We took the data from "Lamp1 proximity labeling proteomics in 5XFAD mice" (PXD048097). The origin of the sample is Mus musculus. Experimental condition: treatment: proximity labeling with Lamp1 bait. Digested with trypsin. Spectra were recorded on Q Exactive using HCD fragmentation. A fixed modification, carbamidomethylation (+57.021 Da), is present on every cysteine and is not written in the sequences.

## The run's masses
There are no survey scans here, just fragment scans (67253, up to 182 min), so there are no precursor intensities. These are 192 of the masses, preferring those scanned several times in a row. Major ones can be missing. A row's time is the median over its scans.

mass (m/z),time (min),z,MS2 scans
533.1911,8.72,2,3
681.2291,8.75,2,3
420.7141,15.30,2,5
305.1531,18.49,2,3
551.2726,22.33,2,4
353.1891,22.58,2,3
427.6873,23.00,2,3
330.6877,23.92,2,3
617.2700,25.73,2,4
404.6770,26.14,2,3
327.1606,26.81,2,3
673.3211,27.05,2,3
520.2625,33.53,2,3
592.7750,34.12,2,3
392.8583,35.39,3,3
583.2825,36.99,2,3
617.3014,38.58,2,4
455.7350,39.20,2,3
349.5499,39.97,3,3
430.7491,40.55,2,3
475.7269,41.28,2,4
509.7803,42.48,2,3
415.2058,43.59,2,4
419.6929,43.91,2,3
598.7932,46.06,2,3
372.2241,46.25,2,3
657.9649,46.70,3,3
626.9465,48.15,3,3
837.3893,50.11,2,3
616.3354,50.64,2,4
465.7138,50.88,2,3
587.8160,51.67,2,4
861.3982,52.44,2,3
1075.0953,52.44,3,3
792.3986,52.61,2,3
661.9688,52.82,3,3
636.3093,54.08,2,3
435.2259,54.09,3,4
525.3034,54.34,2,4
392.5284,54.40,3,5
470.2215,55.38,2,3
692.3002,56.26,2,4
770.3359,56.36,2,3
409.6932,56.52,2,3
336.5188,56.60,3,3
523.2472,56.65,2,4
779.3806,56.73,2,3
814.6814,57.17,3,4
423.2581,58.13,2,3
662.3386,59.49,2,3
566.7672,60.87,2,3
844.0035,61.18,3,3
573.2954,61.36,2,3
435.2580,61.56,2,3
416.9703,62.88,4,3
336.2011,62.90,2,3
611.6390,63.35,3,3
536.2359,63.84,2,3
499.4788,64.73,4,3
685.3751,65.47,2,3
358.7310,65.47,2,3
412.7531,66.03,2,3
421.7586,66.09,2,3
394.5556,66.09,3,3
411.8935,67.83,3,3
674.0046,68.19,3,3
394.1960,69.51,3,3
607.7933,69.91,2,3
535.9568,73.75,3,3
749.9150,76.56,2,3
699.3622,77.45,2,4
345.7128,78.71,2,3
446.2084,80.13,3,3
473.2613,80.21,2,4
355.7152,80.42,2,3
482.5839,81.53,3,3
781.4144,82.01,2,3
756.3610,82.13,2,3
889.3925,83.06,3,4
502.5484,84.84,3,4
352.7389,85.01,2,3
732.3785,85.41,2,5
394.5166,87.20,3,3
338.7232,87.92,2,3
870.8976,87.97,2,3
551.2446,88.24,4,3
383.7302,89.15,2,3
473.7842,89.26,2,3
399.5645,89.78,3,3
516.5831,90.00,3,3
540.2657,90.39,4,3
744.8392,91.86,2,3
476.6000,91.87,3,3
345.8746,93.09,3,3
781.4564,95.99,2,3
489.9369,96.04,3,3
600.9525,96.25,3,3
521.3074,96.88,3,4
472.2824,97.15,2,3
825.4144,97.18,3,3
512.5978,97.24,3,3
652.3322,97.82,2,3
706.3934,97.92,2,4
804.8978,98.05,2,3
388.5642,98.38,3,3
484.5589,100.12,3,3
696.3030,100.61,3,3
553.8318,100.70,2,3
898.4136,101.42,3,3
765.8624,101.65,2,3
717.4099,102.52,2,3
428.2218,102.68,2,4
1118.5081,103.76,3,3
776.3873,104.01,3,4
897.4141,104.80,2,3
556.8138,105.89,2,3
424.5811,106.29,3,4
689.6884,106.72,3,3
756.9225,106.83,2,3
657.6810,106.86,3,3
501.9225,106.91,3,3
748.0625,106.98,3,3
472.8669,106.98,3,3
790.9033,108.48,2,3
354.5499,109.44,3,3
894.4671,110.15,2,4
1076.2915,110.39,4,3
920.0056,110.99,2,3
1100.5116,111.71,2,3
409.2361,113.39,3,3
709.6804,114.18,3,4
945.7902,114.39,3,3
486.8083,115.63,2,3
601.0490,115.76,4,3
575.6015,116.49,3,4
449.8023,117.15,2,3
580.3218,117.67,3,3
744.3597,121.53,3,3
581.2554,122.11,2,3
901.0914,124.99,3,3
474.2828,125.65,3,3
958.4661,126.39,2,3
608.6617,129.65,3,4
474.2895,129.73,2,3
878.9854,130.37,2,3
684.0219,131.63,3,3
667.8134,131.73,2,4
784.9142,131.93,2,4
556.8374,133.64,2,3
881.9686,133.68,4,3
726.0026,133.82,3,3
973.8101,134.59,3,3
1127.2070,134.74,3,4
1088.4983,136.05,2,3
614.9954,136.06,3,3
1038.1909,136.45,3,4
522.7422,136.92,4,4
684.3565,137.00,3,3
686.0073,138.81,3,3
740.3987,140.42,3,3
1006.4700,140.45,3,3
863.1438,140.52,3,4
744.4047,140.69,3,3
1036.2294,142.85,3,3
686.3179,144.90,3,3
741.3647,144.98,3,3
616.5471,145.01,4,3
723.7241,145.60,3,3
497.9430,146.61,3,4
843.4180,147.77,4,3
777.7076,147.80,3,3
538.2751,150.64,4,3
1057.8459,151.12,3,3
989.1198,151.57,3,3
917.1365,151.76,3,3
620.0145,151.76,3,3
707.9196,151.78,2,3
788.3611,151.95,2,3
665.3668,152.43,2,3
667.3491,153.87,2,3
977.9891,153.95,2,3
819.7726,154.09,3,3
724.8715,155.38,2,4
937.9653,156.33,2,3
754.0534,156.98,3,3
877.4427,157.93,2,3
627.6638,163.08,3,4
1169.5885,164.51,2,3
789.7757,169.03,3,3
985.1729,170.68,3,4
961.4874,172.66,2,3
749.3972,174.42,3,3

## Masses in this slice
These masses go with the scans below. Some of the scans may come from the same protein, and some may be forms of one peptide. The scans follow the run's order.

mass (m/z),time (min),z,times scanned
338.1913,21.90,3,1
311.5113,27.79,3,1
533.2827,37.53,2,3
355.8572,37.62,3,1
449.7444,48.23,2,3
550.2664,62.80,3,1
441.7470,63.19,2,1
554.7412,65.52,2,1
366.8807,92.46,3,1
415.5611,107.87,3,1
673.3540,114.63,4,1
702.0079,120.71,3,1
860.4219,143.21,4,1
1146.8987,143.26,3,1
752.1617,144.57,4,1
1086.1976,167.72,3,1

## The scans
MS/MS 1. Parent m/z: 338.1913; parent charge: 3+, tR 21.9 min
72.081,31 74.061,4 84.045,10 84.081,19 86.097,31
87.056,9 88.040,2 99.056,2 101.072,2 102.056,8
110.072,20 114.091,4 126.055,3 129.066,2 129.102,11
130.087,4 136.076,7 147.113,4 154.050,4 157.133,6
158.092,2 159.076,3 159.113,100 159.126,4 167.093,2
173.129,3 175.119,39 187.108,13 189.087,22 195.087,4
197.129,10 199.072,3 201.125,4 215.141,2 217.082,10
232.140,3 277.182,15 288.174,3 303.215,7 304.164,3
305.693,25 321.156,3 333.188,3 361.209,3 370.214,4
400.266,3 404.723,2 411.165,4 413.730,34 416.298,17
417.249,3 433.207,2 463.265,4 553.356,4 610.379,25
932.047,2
Explained peaks: y1 +R at 175.12, y2 +K at 303.22, y3 +L at 416.30, y4 +H at 553.36, y4^2 at 277.18, y5 +G at 610.38, y5^2 at 305.69, y6^2 +E at 370.21, y7^2 +S at 413.73, y8^2 +V at 463.27, b2 +SV at 187.11, y1-17 at 158.09, y6-18^2 at 361.21, y7-18^2 at 404.72, a2 at 159.11, int(GH-28) at 167.09, int(SE-28) at 189.09, int(GH) at 195.09, int(SE-18) at 199.07, int(SE) at 217.08, int(SEGH) at 411.17, imm(V) at 72.08, imm(E-18) at 84.05, imm(K-17) at 84.08, imm(L/I) at 86.10, imm(E) at 102.06, imm(H) at 110.07
First choice: SVSEGHLKR
Match confidence: probable, 90%
Protein: Glial fibrillary acidic protein (Gfap, P03995)

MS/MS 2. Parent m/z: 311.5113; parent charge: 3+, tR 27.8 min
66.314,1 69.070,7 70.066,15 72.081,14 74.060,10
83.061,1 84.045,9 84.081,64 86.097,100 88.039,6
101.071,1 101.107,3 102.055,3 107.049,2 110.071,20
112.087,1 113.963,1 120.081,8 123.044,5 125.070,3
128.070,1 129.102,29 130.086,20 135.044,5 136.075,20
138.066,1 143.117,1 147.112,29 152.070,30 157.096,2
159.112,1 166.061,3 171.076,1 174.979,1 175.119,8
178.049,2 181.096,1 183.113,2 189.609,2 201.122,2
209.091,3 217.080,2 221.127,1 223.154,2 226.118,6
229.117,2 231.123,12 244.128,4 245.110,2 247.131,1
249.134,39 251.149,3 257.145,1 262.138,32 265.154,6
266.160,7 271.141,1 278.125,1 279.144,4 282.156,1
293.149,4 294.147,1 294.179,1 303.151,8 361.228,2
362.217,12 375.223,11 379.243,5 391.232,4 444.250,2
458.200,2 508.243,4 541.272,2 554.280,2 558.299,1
Explained peaks: none made
First choice: no confident match

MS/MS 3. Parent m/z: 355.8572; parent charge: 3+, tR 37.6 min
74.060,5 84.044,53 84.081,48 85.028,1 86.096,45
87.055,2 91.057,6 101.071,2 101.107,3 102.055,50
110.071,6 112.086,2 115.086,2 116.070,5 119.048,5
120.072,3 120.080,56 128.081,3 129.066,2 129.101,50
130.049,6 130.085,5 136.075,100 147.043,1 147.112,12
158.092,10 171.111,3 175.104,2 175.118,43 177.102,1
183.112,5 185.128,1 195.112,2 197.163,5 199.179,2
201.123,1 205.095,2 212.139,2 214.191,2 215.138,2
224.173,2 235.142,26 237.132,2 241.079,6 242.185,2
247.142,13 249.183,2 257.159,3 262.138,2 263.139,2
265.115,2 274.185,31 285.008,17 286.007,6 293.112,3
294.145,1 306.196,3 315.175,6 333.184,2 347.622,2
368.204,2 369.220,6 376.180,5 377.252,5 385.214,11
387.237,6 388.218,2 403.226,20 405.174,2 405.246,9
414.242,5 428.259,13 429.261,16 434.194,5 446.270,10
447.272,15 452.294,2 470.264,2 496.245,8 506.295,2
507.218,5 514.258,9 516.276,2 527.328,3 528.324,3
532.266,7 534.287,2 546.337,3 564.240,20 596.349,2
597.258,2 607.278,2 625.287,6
Explained peaks: y1 +R at 175.12, y2 +V at 274.19, y3 +E at 403.23, y4 +E at 532.27, b2 +KI at 242.19, b3 +Y at 405.25, b4 +E at 534.29, y1-17 at 158.09, y2-17 at 257.16, y3-18 at 385.21, y4-18 at 514.26, b2-18 at 224.17, b3-18 at 387.24, b3-17 at 388.22, b4-18 at 516.28, a1 at 101.11, a2 at 214.19, a3 at 377.25, a4 at 506.30, imm(E-18) at 84.04, imm(K-17) at 84.08, imm(L/I) at 86.10, imm(E) at 102.06, imm(R-17) at 112.09, imm(Y) at 136.08
First choice: KIYEEEVR
Match confidence: secure, 99%
Protein: Glial fibrillary acidic protein (Gfap, P03995)

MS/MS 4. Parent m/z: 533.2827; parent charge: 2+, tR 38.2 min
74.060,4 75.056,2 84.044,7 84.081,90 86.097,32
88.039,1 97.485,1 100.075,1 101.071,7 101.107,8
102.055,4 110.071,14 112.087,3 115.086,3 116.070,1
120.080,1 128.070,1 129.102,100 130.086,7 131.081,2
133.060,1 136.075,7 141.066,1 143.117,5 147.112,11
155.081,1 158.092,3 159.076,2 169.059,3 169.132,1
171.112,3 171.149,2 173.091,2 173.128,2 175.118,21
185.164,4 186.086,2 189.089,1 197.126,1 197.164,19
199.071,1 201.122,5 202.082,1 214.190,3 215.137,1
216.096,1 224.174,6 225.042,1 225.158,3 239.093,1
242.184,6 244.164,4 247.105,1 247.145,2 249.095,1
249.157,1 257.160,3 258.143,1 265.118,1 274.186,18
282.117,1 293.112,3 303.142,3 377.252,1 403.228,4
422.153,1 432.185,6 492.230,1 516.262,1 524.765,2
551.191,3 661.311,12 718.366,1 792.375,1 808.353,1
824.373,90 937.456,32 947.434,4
The same neutral mass as scan 3, at another charge. Recurring here: scan 3's b2, y1, y2 and y3.
Explained peaks: y1 +R at 175.12, y2 +V at 274.19, y3 +E at 403.23, y5 +EE at 661.31, y6 +Y at 824.37, y7 +I at 937.46, b2 +KI at 242.18, b6 at 792.38, y1-17 at 158.09, y2-17 at 257.16, b2-18 at 224.17, b2-17 at 225.16, a1 at 101.11, a2 at 214.19, a3 at 377.25, p-17^2 at 524.77, int(YE-28) at 265.12, int(YE) at 293.11, int(YEE) at 422.15, imm(E-18) at 84.04, imm(K-17) at 84.08, imm(L/I) at 86.10, imm(E) at 102.06, imm(R-17) at 112.09, imm(Y) at 136.08
First choice: KIYEEEVR
Match confidence: secure, 99%
Protein: Glial fibrillary acidic protein (Gfap, P03995)

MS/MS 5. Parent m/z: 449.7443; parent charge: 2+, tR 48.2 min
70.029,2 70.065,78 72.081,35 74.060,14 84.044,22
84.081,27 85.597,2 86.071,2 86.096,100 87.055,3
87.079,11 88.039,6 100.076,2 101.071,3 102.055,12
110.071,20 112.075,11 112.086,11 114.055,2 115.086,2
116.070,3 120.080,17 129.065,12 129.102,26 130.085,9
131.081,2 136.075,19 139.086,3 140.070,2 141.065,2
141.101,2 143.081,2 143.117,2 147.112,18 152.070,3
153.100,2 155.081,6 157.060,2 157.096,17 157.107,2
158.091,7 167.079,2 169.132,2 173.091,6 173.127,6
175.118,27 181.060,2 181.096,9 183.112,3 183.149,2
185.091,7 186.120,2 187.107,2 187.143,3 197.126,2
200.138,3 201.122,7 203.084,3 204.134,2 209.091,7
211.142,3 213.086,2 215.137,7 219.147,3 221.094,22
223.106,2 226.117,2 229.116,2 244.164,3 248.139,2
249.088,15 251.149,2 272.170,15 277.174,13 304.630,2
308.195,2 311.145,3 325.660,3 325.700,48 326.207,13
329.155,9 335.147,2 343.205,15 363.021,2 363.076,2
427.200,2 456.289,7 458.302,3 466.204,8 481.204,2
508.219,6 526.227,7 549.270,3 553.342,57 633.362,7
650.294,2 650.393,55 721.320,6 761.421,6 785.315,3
Explained peaks: y1 +R at 175.12, y3 +PA at 343.21, y4 +L at 456.29, y5 +P at 553.34, y5^2 at 277.17, y6 +P at 650.39, y6^2 at 325.70, b2 +M(ox)T at 249.09, y1-18 at 157.11, y1-17 at 158.09, y6-17 at 633.36, b2-64 at 185.09, a2 at 221.09, int(PL-28) at 183.15, int(PL) at 211.14, int(PPL) at 308.20, imm(P) at 70.07, imm(T) at 74.06, imm(L/I) at 86.10, imm(R-17) at 112.09
First choice: M(ox)TPPLPAR
Match confidence: secure, 98%
Protein: Glial fibrillary acidic protein (Gfap, P03995)

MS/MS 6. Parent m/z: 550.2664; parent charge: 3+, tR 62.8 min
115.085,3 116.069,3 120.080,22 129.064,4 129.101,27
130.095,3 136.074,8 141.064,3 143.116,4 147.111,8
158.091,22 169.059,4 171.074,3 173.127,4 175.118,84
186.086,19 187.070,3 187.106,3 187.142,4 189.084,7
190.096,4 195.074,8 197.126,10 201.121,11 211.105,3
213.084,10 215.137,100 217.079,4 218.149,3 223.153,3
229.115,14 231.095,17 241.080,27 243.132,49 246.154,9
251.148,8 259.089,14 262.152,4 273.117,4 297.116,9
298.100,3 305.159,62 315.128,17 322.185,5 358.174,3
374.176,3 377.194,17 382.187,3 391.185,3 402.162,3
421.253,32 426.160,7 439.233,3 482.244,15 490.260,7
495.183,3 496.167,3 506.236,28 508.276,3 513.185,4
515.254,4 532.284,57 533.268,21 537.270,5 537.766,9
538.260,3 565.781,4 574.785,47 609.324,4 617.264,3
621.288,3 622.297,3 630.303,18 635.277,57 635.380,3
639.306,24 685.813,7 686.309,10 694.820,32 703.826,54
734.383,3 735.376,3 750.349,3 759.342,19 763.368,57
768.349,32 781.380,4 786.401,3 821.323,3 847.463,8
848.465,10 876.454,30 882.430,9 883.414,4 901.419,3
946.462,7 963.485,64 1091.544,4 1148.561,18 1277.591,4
Explained peaks: y1 +R at 175.12, y2 +A at 246.15, y3 +M at 377.19, y4 +E at 506.24, y5 +E at 635.28, y6 +K at 763.37, y6^2 at 382.19, y7 +L at 876.45, y8 +S at 963.49, y8^2 at 482.24, y9 +Q at 1091.54, y10 +G at 1148.56, y10^2 at 574.79, y11^2 +E at 639.31, y12^2 +E at 703.83, y13^2 +E at 768.35, b2 +LE at 243.13, y1-17 at 158.09, y5-18 at 617.26, y8-17 at 946.46, y9-18^2 at 537.27, y9-17^2 at 537.77, y10-18^2 at 565.78, y11-18^2 at 630.30, y12-18^2 at 694.82, y13-18^2 at 759.34, a2 at 215.14, int(EG-18) at 169.06, int(SL-28) at 173.13, int(GQ) at 186.09, int(EG) at 187.07, int(SL) at 201.12, int(EE-28) at 231.10, int(EE-18) at 241.08, int(EE) at 259.09, int(GQS) at 273.12, int(EGQ-18) at 297.12, int(EGQ) at 315.13
First choice: LEEEGQSLKEEMAR
Match confidence: secure, 99%
Protein: Glial fibrillary acidic protein (Gfap, P03995)

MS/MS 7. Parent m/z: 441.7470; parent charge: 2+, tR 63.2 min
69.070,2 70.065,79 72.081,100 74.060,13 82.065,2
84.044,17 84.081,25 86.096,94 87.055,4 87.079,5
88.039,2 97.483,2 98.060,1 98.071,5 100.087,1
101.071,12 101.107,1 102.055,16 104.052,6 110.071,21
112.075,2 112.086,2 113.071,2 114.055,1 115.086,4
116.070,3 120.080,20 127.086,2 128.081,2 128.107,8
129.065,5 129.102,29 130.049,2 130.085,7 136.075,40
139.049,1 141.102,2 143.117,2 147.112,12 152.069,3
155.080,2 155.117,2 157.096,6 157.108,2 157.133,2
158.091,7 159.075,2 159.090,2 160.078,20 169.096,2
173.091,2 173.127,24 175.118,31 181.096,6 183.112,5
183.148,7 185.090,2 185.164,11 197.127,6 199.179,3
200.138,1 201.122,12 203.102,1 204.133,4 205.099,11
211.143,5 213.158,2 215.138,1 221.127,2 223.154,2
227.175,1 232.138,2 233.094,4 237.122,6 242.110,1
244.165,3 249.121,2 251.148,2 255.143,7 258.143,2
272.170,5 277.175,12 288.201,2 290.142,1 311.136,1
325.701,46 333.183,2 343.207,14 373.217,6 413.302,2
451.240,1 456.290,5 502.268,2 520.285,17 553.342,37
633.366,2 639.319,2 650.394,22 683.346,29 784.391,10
Against scan 5, this peptide measures about 15.99 Da lighter. Recurring here: that scan's y1, y3, y4, y5, y5^2, y6 and y6^2. Moved by the same mass: scan 5's b2 to 233.09.
Explained peaks: y1 +R at 175.12, y3 +PA at 343.21, y4 +L at 456.29, y5 +P at 553.34, y5^2 at 277.18, y6 +P at 650.39, y6^2 at 325.70, b2 +MT at 233.09, y1-18 at 157.11, y1-17 at 158.09, y6-17 at 633.37, a2 at 205.10, imm(P) at 70.07, imm(T) at 74.06, imm(L/I) at 86.10, imm(M) at 104.05, imm(R-17) at 112.09
First choice: MTPPLPAR
Match confidence: probable, 90%
Protein: Glial fibrillary acidic protein (Gfap, P03995)

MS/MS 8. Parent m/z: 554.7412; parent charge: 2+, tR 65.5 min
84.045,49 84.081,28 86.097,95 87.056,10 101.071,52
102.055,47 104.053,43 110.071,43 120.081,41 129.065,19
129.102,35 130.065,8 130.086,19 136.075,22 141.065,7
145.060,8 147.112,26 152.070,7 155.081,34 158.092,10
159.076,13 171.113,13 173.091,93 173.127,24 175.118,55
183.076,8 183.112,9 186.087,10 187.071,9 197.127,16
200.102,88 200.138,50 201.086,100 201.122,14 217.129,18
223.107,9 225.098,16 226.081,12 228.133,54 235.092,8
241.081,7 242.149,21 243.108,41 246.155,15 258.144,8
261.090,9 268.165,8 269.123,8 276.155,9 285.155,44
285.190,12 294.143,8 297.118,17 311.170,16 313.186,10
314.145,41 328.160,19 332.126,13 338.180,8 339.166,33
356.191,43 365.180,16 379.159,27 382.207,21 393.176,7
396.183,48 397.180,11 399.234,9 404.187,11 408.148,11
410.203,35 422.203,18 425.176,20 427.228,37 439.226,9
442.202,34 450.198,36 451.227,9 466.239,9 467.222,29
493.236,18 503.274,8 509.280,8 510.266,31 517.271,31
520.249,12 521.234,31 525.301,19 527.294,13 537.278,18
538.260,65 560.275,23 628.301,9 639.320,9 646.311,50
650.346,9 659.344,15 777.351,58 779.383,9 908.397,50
Explained peaks: y1 +R at 175.12, y3 +ND at 404.19, y4 +L at 517.27, y5 +E at 646.31, y6 +M at 777.35, y7 +M at 908.40, b2 +AE at 201.09, b3 +M at 332.13, y1-17 at 158.09, y5-18 at 628.30, b2-18 at 183.08, a2 at 173.09, imm(E-18) at 84.05, imm(L/I) at 86.10, imm(N) at 87.06, imm(E) at 102.06, imm(M) at 104.05
First choice: AEMMELNDR
Match confidence: secure, 99%
Protein: Glial fibrillary acidic protein (Gfap, P03995)

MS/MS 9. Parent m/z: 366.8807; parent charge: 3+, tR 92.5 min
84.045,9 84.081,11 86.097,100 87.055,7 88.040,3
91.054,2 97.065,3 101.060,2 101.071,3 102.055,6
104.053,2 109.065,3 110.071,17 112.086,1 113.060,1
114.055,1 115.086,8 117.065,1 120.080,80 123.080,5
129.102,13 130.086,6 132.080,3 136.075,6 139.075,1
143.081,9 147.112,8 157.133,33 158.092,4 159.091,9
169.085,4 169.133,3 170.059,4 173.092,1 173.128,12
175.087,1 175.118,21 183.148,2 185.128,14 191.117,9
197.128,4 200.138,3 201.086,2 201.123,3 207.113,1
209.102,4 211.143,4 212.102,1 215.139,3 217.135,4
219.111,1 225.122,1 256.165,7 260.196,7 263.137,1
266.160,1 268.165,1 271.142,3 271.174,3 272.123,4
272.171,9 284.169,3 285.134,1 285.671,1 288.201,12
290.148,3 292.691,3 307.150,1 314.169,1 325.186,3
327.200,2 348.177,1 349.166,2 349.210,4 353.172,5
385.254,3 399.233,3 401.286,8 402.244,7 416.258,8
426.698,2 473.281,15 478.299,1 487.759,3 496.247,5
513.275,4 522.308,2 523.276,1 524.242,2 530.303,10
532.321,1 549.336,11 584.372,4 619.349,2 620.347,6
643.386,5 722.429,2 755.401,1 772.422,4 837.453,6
Explained peaks: y1 +R at 175.12, y2 +L at 288.20, y3 +Q at 416.26, y4 +N at 530.30, y5 +L at 643.39, y6 +E at 772.42, b2 +AL at 185.13, b3 +A at 256.17, b4 +A at 327.20, y1-17 at 158.09, y2-17 at 271.17, y3-17 at 399.23, y4-17 at 513.28, y6-17 at 755.40, a2 at 157.13, int(AAE) at 272.12, int(AEL) at 314.17, imm(E-18) at 84.05, imm(L/I) at 86.10, imm(N) at 87.06, imm(Q) at 101.07, imm(E) at 102.06, imm(R-17) at 112.09
First choice: ALAAELNQLR
Match confidence: secure, 99%
Protein: Glial fibrillary acidic protein (Gfap, P03995)

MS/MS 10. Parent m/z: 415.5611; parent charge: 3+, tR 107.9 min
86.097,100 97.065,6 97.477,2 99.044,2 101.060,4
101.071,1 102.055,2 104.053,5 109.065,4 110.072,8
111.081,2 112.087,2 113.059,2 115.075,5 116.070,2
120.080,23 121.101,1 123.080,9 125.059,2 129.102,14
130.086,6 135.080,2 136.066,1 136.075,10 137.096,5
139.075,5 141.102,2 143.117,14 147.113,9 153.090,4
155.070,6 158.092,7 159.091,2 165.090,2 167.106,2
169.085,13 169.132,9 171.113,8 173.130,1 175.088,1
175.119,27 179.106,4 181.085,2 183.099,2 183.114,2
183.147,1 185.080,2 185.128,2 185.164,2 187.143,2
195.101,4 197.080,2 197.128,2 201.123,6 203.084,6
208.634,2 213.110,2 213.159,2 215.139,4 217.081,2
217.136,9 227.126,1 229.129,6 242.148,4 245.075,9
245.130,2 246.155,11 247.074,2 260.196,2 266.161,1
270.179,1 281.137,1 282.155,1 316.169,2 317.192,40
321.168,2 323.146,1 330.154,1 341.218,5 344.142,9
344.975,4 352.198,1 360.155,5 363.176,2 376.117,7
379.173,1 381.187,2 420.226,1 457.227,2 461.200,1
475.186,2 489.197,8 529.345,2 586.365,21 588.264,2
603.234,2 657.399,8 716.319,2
Explained peaks: y1 +R at 175.12, y2 +A at 246.16, y3 +A at 317.19, y4^2 +V at 208.63, y5 +I at 529.35, y6 +G at 586.37, y7 +A at 657.40, b2 +LM at 245.13, b3 +D at 360.16, b4 +E at 489.20, b5 +V at 588.26, b7 +AG at 716.32, y1-17 at 158.09, y2-17 at 229.13, a2 at 217.14, a4 at 461.20, int(VA-28) at 143.12, int(VA) at 171.11, int(IV-28) at 185.16, int(IV) at 213.16, int(DE-28) at 217.08, int(AGI) at 242.15, int(DE) at 245.08, int(MD) at 247.07, int(GIV) at 270.18, int(VAGI) at 341.22, int(DEV) at 344.14, int(MDE) at 376.12, int(MDEV) at 475.19, imm(L/I) at 86.10, imm(E) at 102.06, imm(M) at 104.05, imm(R-17) at 112.09
First choice: LMDEVAGIVAAR
Match confidence: secure, 99%
Protein: Cytosolic acyl coenzyme A thioester hydrolase (Acot7, Q91V12)

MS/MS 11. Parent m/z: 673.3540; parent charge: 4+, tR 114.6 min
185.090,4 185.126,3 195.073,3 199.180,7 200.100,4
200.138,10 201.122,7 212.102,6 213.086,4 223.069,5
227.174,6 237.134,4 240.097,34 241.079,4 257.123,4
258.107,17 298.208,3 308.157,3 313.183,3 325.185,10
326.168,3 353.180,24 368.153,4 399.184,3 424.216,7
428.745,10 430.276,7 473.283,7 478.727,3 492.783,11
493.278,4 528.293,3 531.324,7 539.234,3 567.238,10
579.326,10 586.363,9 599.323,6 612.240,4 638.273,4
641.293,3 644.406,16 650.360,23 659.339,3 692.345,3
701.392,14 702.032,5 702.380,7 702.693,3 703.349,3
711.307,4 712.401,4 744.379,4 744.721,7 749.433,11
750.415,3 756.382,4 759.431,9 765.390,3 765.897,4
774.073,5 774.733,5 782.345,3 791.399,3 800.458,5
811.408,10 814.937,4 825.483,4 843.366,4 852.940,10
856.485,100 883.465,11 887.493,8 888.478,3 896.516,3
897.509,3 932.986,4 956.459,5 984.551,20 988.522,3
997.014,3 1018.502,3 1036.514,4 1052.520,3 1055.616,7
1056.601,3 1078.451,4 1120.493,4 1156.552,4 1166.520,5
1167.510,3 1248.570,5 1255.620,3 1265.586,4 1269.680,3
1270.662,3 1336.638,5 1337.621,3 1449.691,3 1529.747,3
Explained peaks: y4 at 430.28, y5 +T at 531.32, y6 +L at 644.41, y7 +D at 759.43, y8 +P at 856.49, y8^2 at 428.75, y10 +AK at 1055.62, y14^2 at 765.39, y15^2 +V at 814.94, y16^2 +H at 883.47, y17^2 +V at 932.99, y18^2 +Q at 997.01, y21^3 +AQQ at 774.07, b2 +EQ at 258.11, y18-17^2 at 988.52, b2-18 at 240.10, b2-17 at 241.08, b3-18 at 353.18, b4-18 at 424.22, int(PDL) at 326.17, y14^2+i at 765.90
First choice: EQLAQQQVHVEMDVAKPDLTAALR
Match confidence: secure, 99%
Protein: Glial fibrillary acidic protein (Gfap, P03995)
Probably co-isolated: ILATPPQEDAPSVDIANIR (3+), giving b2 at 227.17, b3 at 298.21, y4 at 473.28, y5 at 586.36, y6 at 701.39, y7 at 800.46, y8 at 887.49

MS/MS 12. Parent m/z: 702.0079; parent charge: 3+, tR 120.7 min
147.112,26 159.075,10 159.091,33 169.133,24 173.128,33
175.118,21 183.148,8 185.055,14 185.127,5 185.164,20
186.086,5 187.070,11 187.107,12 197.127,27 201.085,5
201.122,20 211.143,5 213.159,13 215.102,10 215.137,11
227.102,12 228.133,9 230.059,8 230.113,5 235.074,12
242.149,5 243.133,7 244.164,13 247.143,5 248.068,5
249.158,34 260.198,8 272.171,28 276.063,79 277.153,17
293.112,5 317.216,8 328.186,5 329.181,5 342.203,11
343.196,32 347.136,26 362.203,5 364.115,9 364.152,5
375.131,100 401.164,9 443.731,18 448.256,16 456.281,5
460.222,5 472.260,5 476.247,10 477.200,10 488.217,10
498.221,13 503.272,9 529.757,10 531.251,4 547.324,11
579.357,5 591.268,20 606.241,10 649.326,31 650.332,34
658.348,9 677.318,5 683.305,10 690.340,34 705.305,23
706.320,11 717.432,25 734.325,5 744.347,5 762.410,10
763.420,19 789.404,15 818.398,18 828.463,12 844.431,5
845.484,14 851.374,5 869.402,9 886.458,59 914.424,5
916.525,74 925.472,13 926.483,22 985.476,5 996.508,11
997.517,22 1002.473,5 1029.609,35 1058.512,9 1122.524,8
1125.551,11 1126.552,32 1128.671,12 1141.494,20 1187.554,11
Explained peaks: y1 +K at 147.11, y3 +SQ at 362.20, y4 +N at 476.25, y5 +D at 591.27, y6 +V at 690.34, y7 +V at 789.40, y8 +P at 886.46, y8^2 at 443.73, y11 +DAD at 1187.55, b2 +SM(ox) at 235.07, b3 +E at 364.12, b4 +I at 477.20, b5 +E at 606.24, b6 +V at 705.31, b7 +L at 818.40, y4-17^2 at 230.11, y17-18^2 at 926.48, a6 at 677.32
First choice: SM(ox)EIEVLVDADPVVDNSQK
Match confidence: secure, 99%
Protein: Cytosolic acyl coenzyme A thioester hydrolase (Acot7, Q91V12)
Probably co-isolated: LYEAYLPETFR (2+), giving y1 at 175.12, b2 at 277.15, y5 at 649.33, y6 at 762.41, y7 at 925.47, y8 at 996.51, y9 at 1125.55

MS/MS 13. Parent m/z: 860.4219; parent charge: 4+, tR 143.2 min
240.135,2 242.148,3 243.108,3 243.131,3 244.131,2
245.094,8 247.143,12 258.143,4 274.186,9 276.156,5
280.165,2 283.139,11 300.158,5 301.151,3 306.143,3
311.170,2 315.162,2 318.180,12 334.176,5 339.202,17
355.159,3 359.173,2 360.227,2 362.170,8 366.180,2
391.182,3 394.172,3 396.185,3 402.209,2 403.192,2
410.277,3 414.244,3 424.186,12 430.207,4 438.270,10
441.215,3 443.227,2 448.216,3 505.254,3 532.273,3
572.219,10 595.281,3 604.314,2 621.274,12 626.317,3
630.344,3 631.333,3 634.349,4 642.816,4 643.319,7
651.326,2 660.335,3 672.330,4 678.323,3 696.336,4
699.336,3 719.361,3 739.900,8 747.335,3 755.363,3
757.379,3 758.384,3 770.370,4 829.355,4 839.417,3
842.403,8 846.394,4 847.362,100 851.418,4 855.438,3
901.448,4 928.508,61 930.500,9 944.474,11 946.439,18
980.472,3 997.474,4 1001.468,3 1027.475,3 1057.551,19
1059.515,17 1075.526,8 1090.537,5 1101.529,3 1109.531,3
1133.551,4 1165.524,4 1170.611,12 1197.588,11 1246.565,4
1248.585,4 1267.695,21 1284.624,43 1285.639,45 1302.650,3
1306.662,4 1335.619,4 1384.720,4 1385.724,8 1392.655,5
Explained peaks: y2 +EK at 276.16, y3 +D at 391.18, y5 +TE at 621.27, y7 +PE at 847.36, y7^2 at 424.19, y8 +V at 946.44, y9 +L at 1059.52, y11 +PQ at 1284.62, y11^2 at 642.82, y21^2 at 1197.59, b4 at 301.15, b5 +F at 448.22, b6 +F at 595.28, b7 +T at 696.34, y2-18 at 258.14, y7-18 at 829.36, y19-17^2 at 1075.53, b4-18 at 283.14, b5-18 at 430.21, b7-18 at 678.32, b10-18 at 1027.48, int(SAF) at 306.14, int(PQL) at 339.20, int(AFF) at 366.18, int(VPQL) at 438.27, int(PM(ox)PV) at 441.22, int(PETED) at 572.22, y11+i at 1285.64
First choice: AASAFFTYVSLNQEGKPM(ox)PVPQLVPETEDEK
Match confidence: probable, 90%
Protein: Cytosolic acyl coenzyme A thioester hydrolase (Acot7, Q91V12)

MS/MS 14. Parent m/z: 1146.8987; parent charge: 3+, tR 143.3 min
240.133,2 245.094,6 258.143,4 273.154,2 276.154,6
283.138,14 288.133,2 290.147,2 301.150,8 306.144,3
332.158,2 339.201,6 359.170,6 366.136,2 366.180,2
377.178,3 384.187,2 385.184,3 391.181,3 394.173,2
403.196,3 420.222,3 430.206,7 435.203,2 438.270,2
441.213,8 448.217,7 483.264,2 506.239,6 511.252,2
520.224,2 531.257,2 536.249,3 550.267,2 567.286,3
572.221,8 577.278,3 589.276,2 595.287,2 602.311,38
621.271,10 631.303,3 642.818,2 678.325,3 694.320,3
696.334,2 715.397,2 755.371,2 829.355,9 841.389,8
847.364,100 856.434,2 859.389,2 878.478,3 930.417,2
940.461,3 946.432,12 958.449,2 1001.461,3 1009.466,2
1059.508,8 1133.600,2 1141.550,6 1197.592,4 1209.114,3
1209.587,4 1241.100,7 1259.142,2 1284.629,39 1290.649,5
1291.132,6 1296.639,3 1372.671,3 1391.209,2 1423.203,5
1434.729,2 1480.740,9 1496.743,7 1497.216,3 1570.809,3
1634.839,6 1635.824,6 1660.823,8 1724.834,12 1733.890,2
Same neutral mass as scan 13, at another charge and at about the same time. The peaks in common include scan 13's y3, y5, y7, y8, y9, y11, y11^2 and y21^2.
Explained peaks: y2 +EK at 276.15, y3 +D at 391.18, y4 +E at 520.22, y5 +T at 621.27, y7 +PE at 847.36, y8 +V at 946.43, y9 +L at 1059.51, y11 +PQ at 1284.63, y11^2 at 642.82, y13 +PV at 1480.74, y15 +PM(ox) at 1724.83, y21^2 at 1197.59, y22^2 +S at 1241.10, y23^2 +V at 1290.65, b4 at 301.15, b5 +F at 448.22, b6 +F at 595.29, b7 +T at 696.33, b8 +Y at 859.39, y2-18 at 258.14, y7-18 at 829.36, y22-64^2 at 1209.11, b4-18 at 283.14, b5-18 at 430.21, b6-18 at 577.28, b7-18 at 678.33, b8-18 at 841.39, b9-18 at 940.46, a4 at 273.15, a5 at 420.22, a6 at 567.29, int(PM(ox)) at 245.09, int(SAF-18) at 288.13, int(SAF) at 306.14, int(PQL) at 339.20, int(AFF) at 366.18, int(ASAF) at 377.18, int(VPQL) at 438.27, int(PM(ox)PV) at 441.21, int(FTYV) at 511.25, int(PETED) at 572.22
First choice: AASAFFTYVSLNQEGKPM(ox)PVPQLVPETEDEK
Match confidence: secure, 99%
Protein: Cytosolic acyl coenzyme A thioester hydrolase (Acot7, Q91V12)

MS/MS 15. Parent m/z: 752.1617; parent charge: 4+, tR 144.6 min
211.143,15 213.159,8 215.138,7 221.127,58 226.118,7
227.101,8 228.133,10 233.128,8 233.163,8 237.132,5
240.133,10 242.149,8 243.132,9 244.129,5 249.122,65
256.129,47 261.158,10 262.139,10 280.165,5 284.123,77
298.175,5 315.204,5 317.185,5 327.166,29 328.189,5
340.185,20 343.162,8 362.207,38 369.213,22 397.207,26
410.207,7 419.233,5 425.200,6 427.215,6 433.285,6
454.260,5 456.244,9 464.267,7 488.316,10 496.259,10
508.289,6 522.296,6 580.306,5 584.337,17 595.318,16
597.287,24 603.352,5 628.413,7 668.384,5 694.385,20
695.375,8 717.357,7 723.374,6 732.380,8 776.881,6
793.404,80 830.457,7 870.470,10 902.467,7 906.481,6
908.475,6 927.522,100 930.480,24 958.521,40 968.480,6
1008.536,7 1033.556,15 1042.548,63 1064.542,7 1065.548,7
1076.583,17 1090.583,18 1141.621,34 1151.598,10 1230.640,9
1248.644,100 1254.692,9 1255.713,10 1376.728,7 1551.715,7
Explained peaks: y2 +DK at 262.14, y3 +Y at 425.20, y5 +TA at 597.29, y7 +PV at 793.40, y8 +L at 906.48, y10 +SA at 1064.54, y11 +S at 1151.60, y12 +P at 1248.64, y13 +K at 1376.73, y18^2 at 958.52, y20^2 +HV at 1076.58, y25^3 at 870.47, b3 +GPE at 284.12, b4 +L at 397.21, b10^2 at 496.26, b11 +V at 1090.58, b25^2 at 1255.71, y2-18 at 244.13, y12-18 at 1230.64, a3 at 256.13, a4 at 369.21, int(PVT-18) at 280.17, int(PVT) at 298.18, int(PEL) at 340.19, int(PSSA) at 343.16, int(PELS) at 427.22, int(PSSAL) at 456.24, y10+i at 1065.55
First choice: GPELSLASVHVPLESIKPSSALPVTAYDK
Match confidence: secure, 99%
Protein: ADP-ribosylation factor-binding protein GGA3 (Gga3, Q8BMI3)

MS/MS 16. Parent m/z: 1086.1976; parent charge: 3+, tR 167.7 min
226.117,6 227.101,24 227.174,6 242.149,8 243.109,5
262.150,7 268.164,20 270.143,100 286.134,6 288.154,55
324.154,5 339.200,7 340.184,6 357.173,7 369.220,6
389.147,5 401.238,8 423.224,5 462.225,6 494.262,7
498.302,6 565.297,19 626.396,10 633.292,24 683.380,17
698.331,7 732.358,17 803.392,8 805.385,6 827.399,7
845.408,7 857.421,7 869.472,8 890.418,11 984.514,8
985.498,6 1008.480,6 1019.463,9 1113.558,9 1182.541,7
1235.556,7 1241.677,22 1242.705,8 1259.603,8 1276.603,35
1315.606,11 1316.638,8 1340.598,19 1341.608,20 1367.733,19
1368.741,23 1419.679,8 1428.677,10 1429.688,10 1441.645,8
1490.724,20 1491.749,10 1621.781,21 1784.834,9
Explained peaks: y4 at 498.30, y6 +AN at 683.38, y8 +SV at 869.47, y9 +D at 984.51, y10 +E at 1113.56, y11 +Y at 1276.60, y13 +TI at 1490.72, y14 +M at 1621.78, y15 +Y at 1784.83, b3 +SSL at 288.15, b4 +L at 401.24, y11-17 at 1259.60, y25-17^2 at 1419.68, b3-18 at 270.14, int(PE) at 227.10, int(LL) at 227.17, int(VAA) at 242.15, int(PVA) at 268.16, int(PEP) at 324.15, int(PVAA) at 339.20, int(LPE) at 340.18, int(PEPV) at 423.22, int(PEPVA) at 494.26, int(PEPVAA) at 565.30
First choice: SSLLPEPVAATEEFYMTIYEDSVANHLTK picked at isotope +1
Match confidence: probable, 90%
Protein: Diacylglycerol kinase (Dgkh, A0A2I3BQ48)

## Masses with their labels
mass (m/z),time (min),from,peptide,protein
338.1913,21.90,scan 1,SVSEGHLKR,Gfap
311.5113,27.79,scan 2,unassigned,-
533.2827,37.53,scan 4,KIYEEEVR,Gfap
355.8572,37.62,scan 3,KIYEEEVR,Gfap
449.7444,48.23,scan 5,M(ox)TPPLPAR,Gfap
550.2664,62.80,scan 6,LEEEGQSLKEEMAR,Gfap
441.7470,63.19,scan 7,MTPPLPAR,Gfap
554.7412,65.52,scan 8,AEMMELNDR,Gfap
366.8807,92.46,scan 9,ALAAELNQLR,Gfap
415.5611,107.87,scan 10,LMDEVAGIVAAR,Acot7
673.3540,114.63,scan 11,EQLAQQQVHVEMDVAKPDLTAALR,Gfap
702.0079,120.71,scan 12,SM(ox)EIEVLVDADPVVDNSQK,Acot7
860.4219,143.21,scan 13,AASAFFTYVSLNQEGKPM(ox)PVPQLVPETEDEK,Acot7
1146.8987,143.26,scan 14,AASAFFTYVSLNQEGKPM(ox)PVPQLVPETEDEK,Acot7
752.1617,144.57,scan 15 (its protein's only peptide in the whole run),GPELSLASVHVPLESIKPSSALPVTAYDK,Gga3 (rests on one peptide)
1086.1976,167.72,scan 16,SSLLPEPVAATEEFYMTIYEDSVANHLTK picked at isotope +1,Dgkh

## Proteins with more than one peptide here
- Scans 1, 3, 4, 5, 6, 7, 8, 9 and 11: 7 peptides of Glial fibrillary acidic protein (Gfap, P03995). These scans cover residues 39-46, 68-76, 93-102, 199-206, 210-233, 328-341 and 395-403 of its 430 residues.
- Scans 10, 12, 13 and 14: 3 peptides of Cytosolic acyl coenzyme A thioester hydrolase (Acot7, Q91V12). These scans cover residues 254-265, 304-322 and 326-356 of its 381 residues.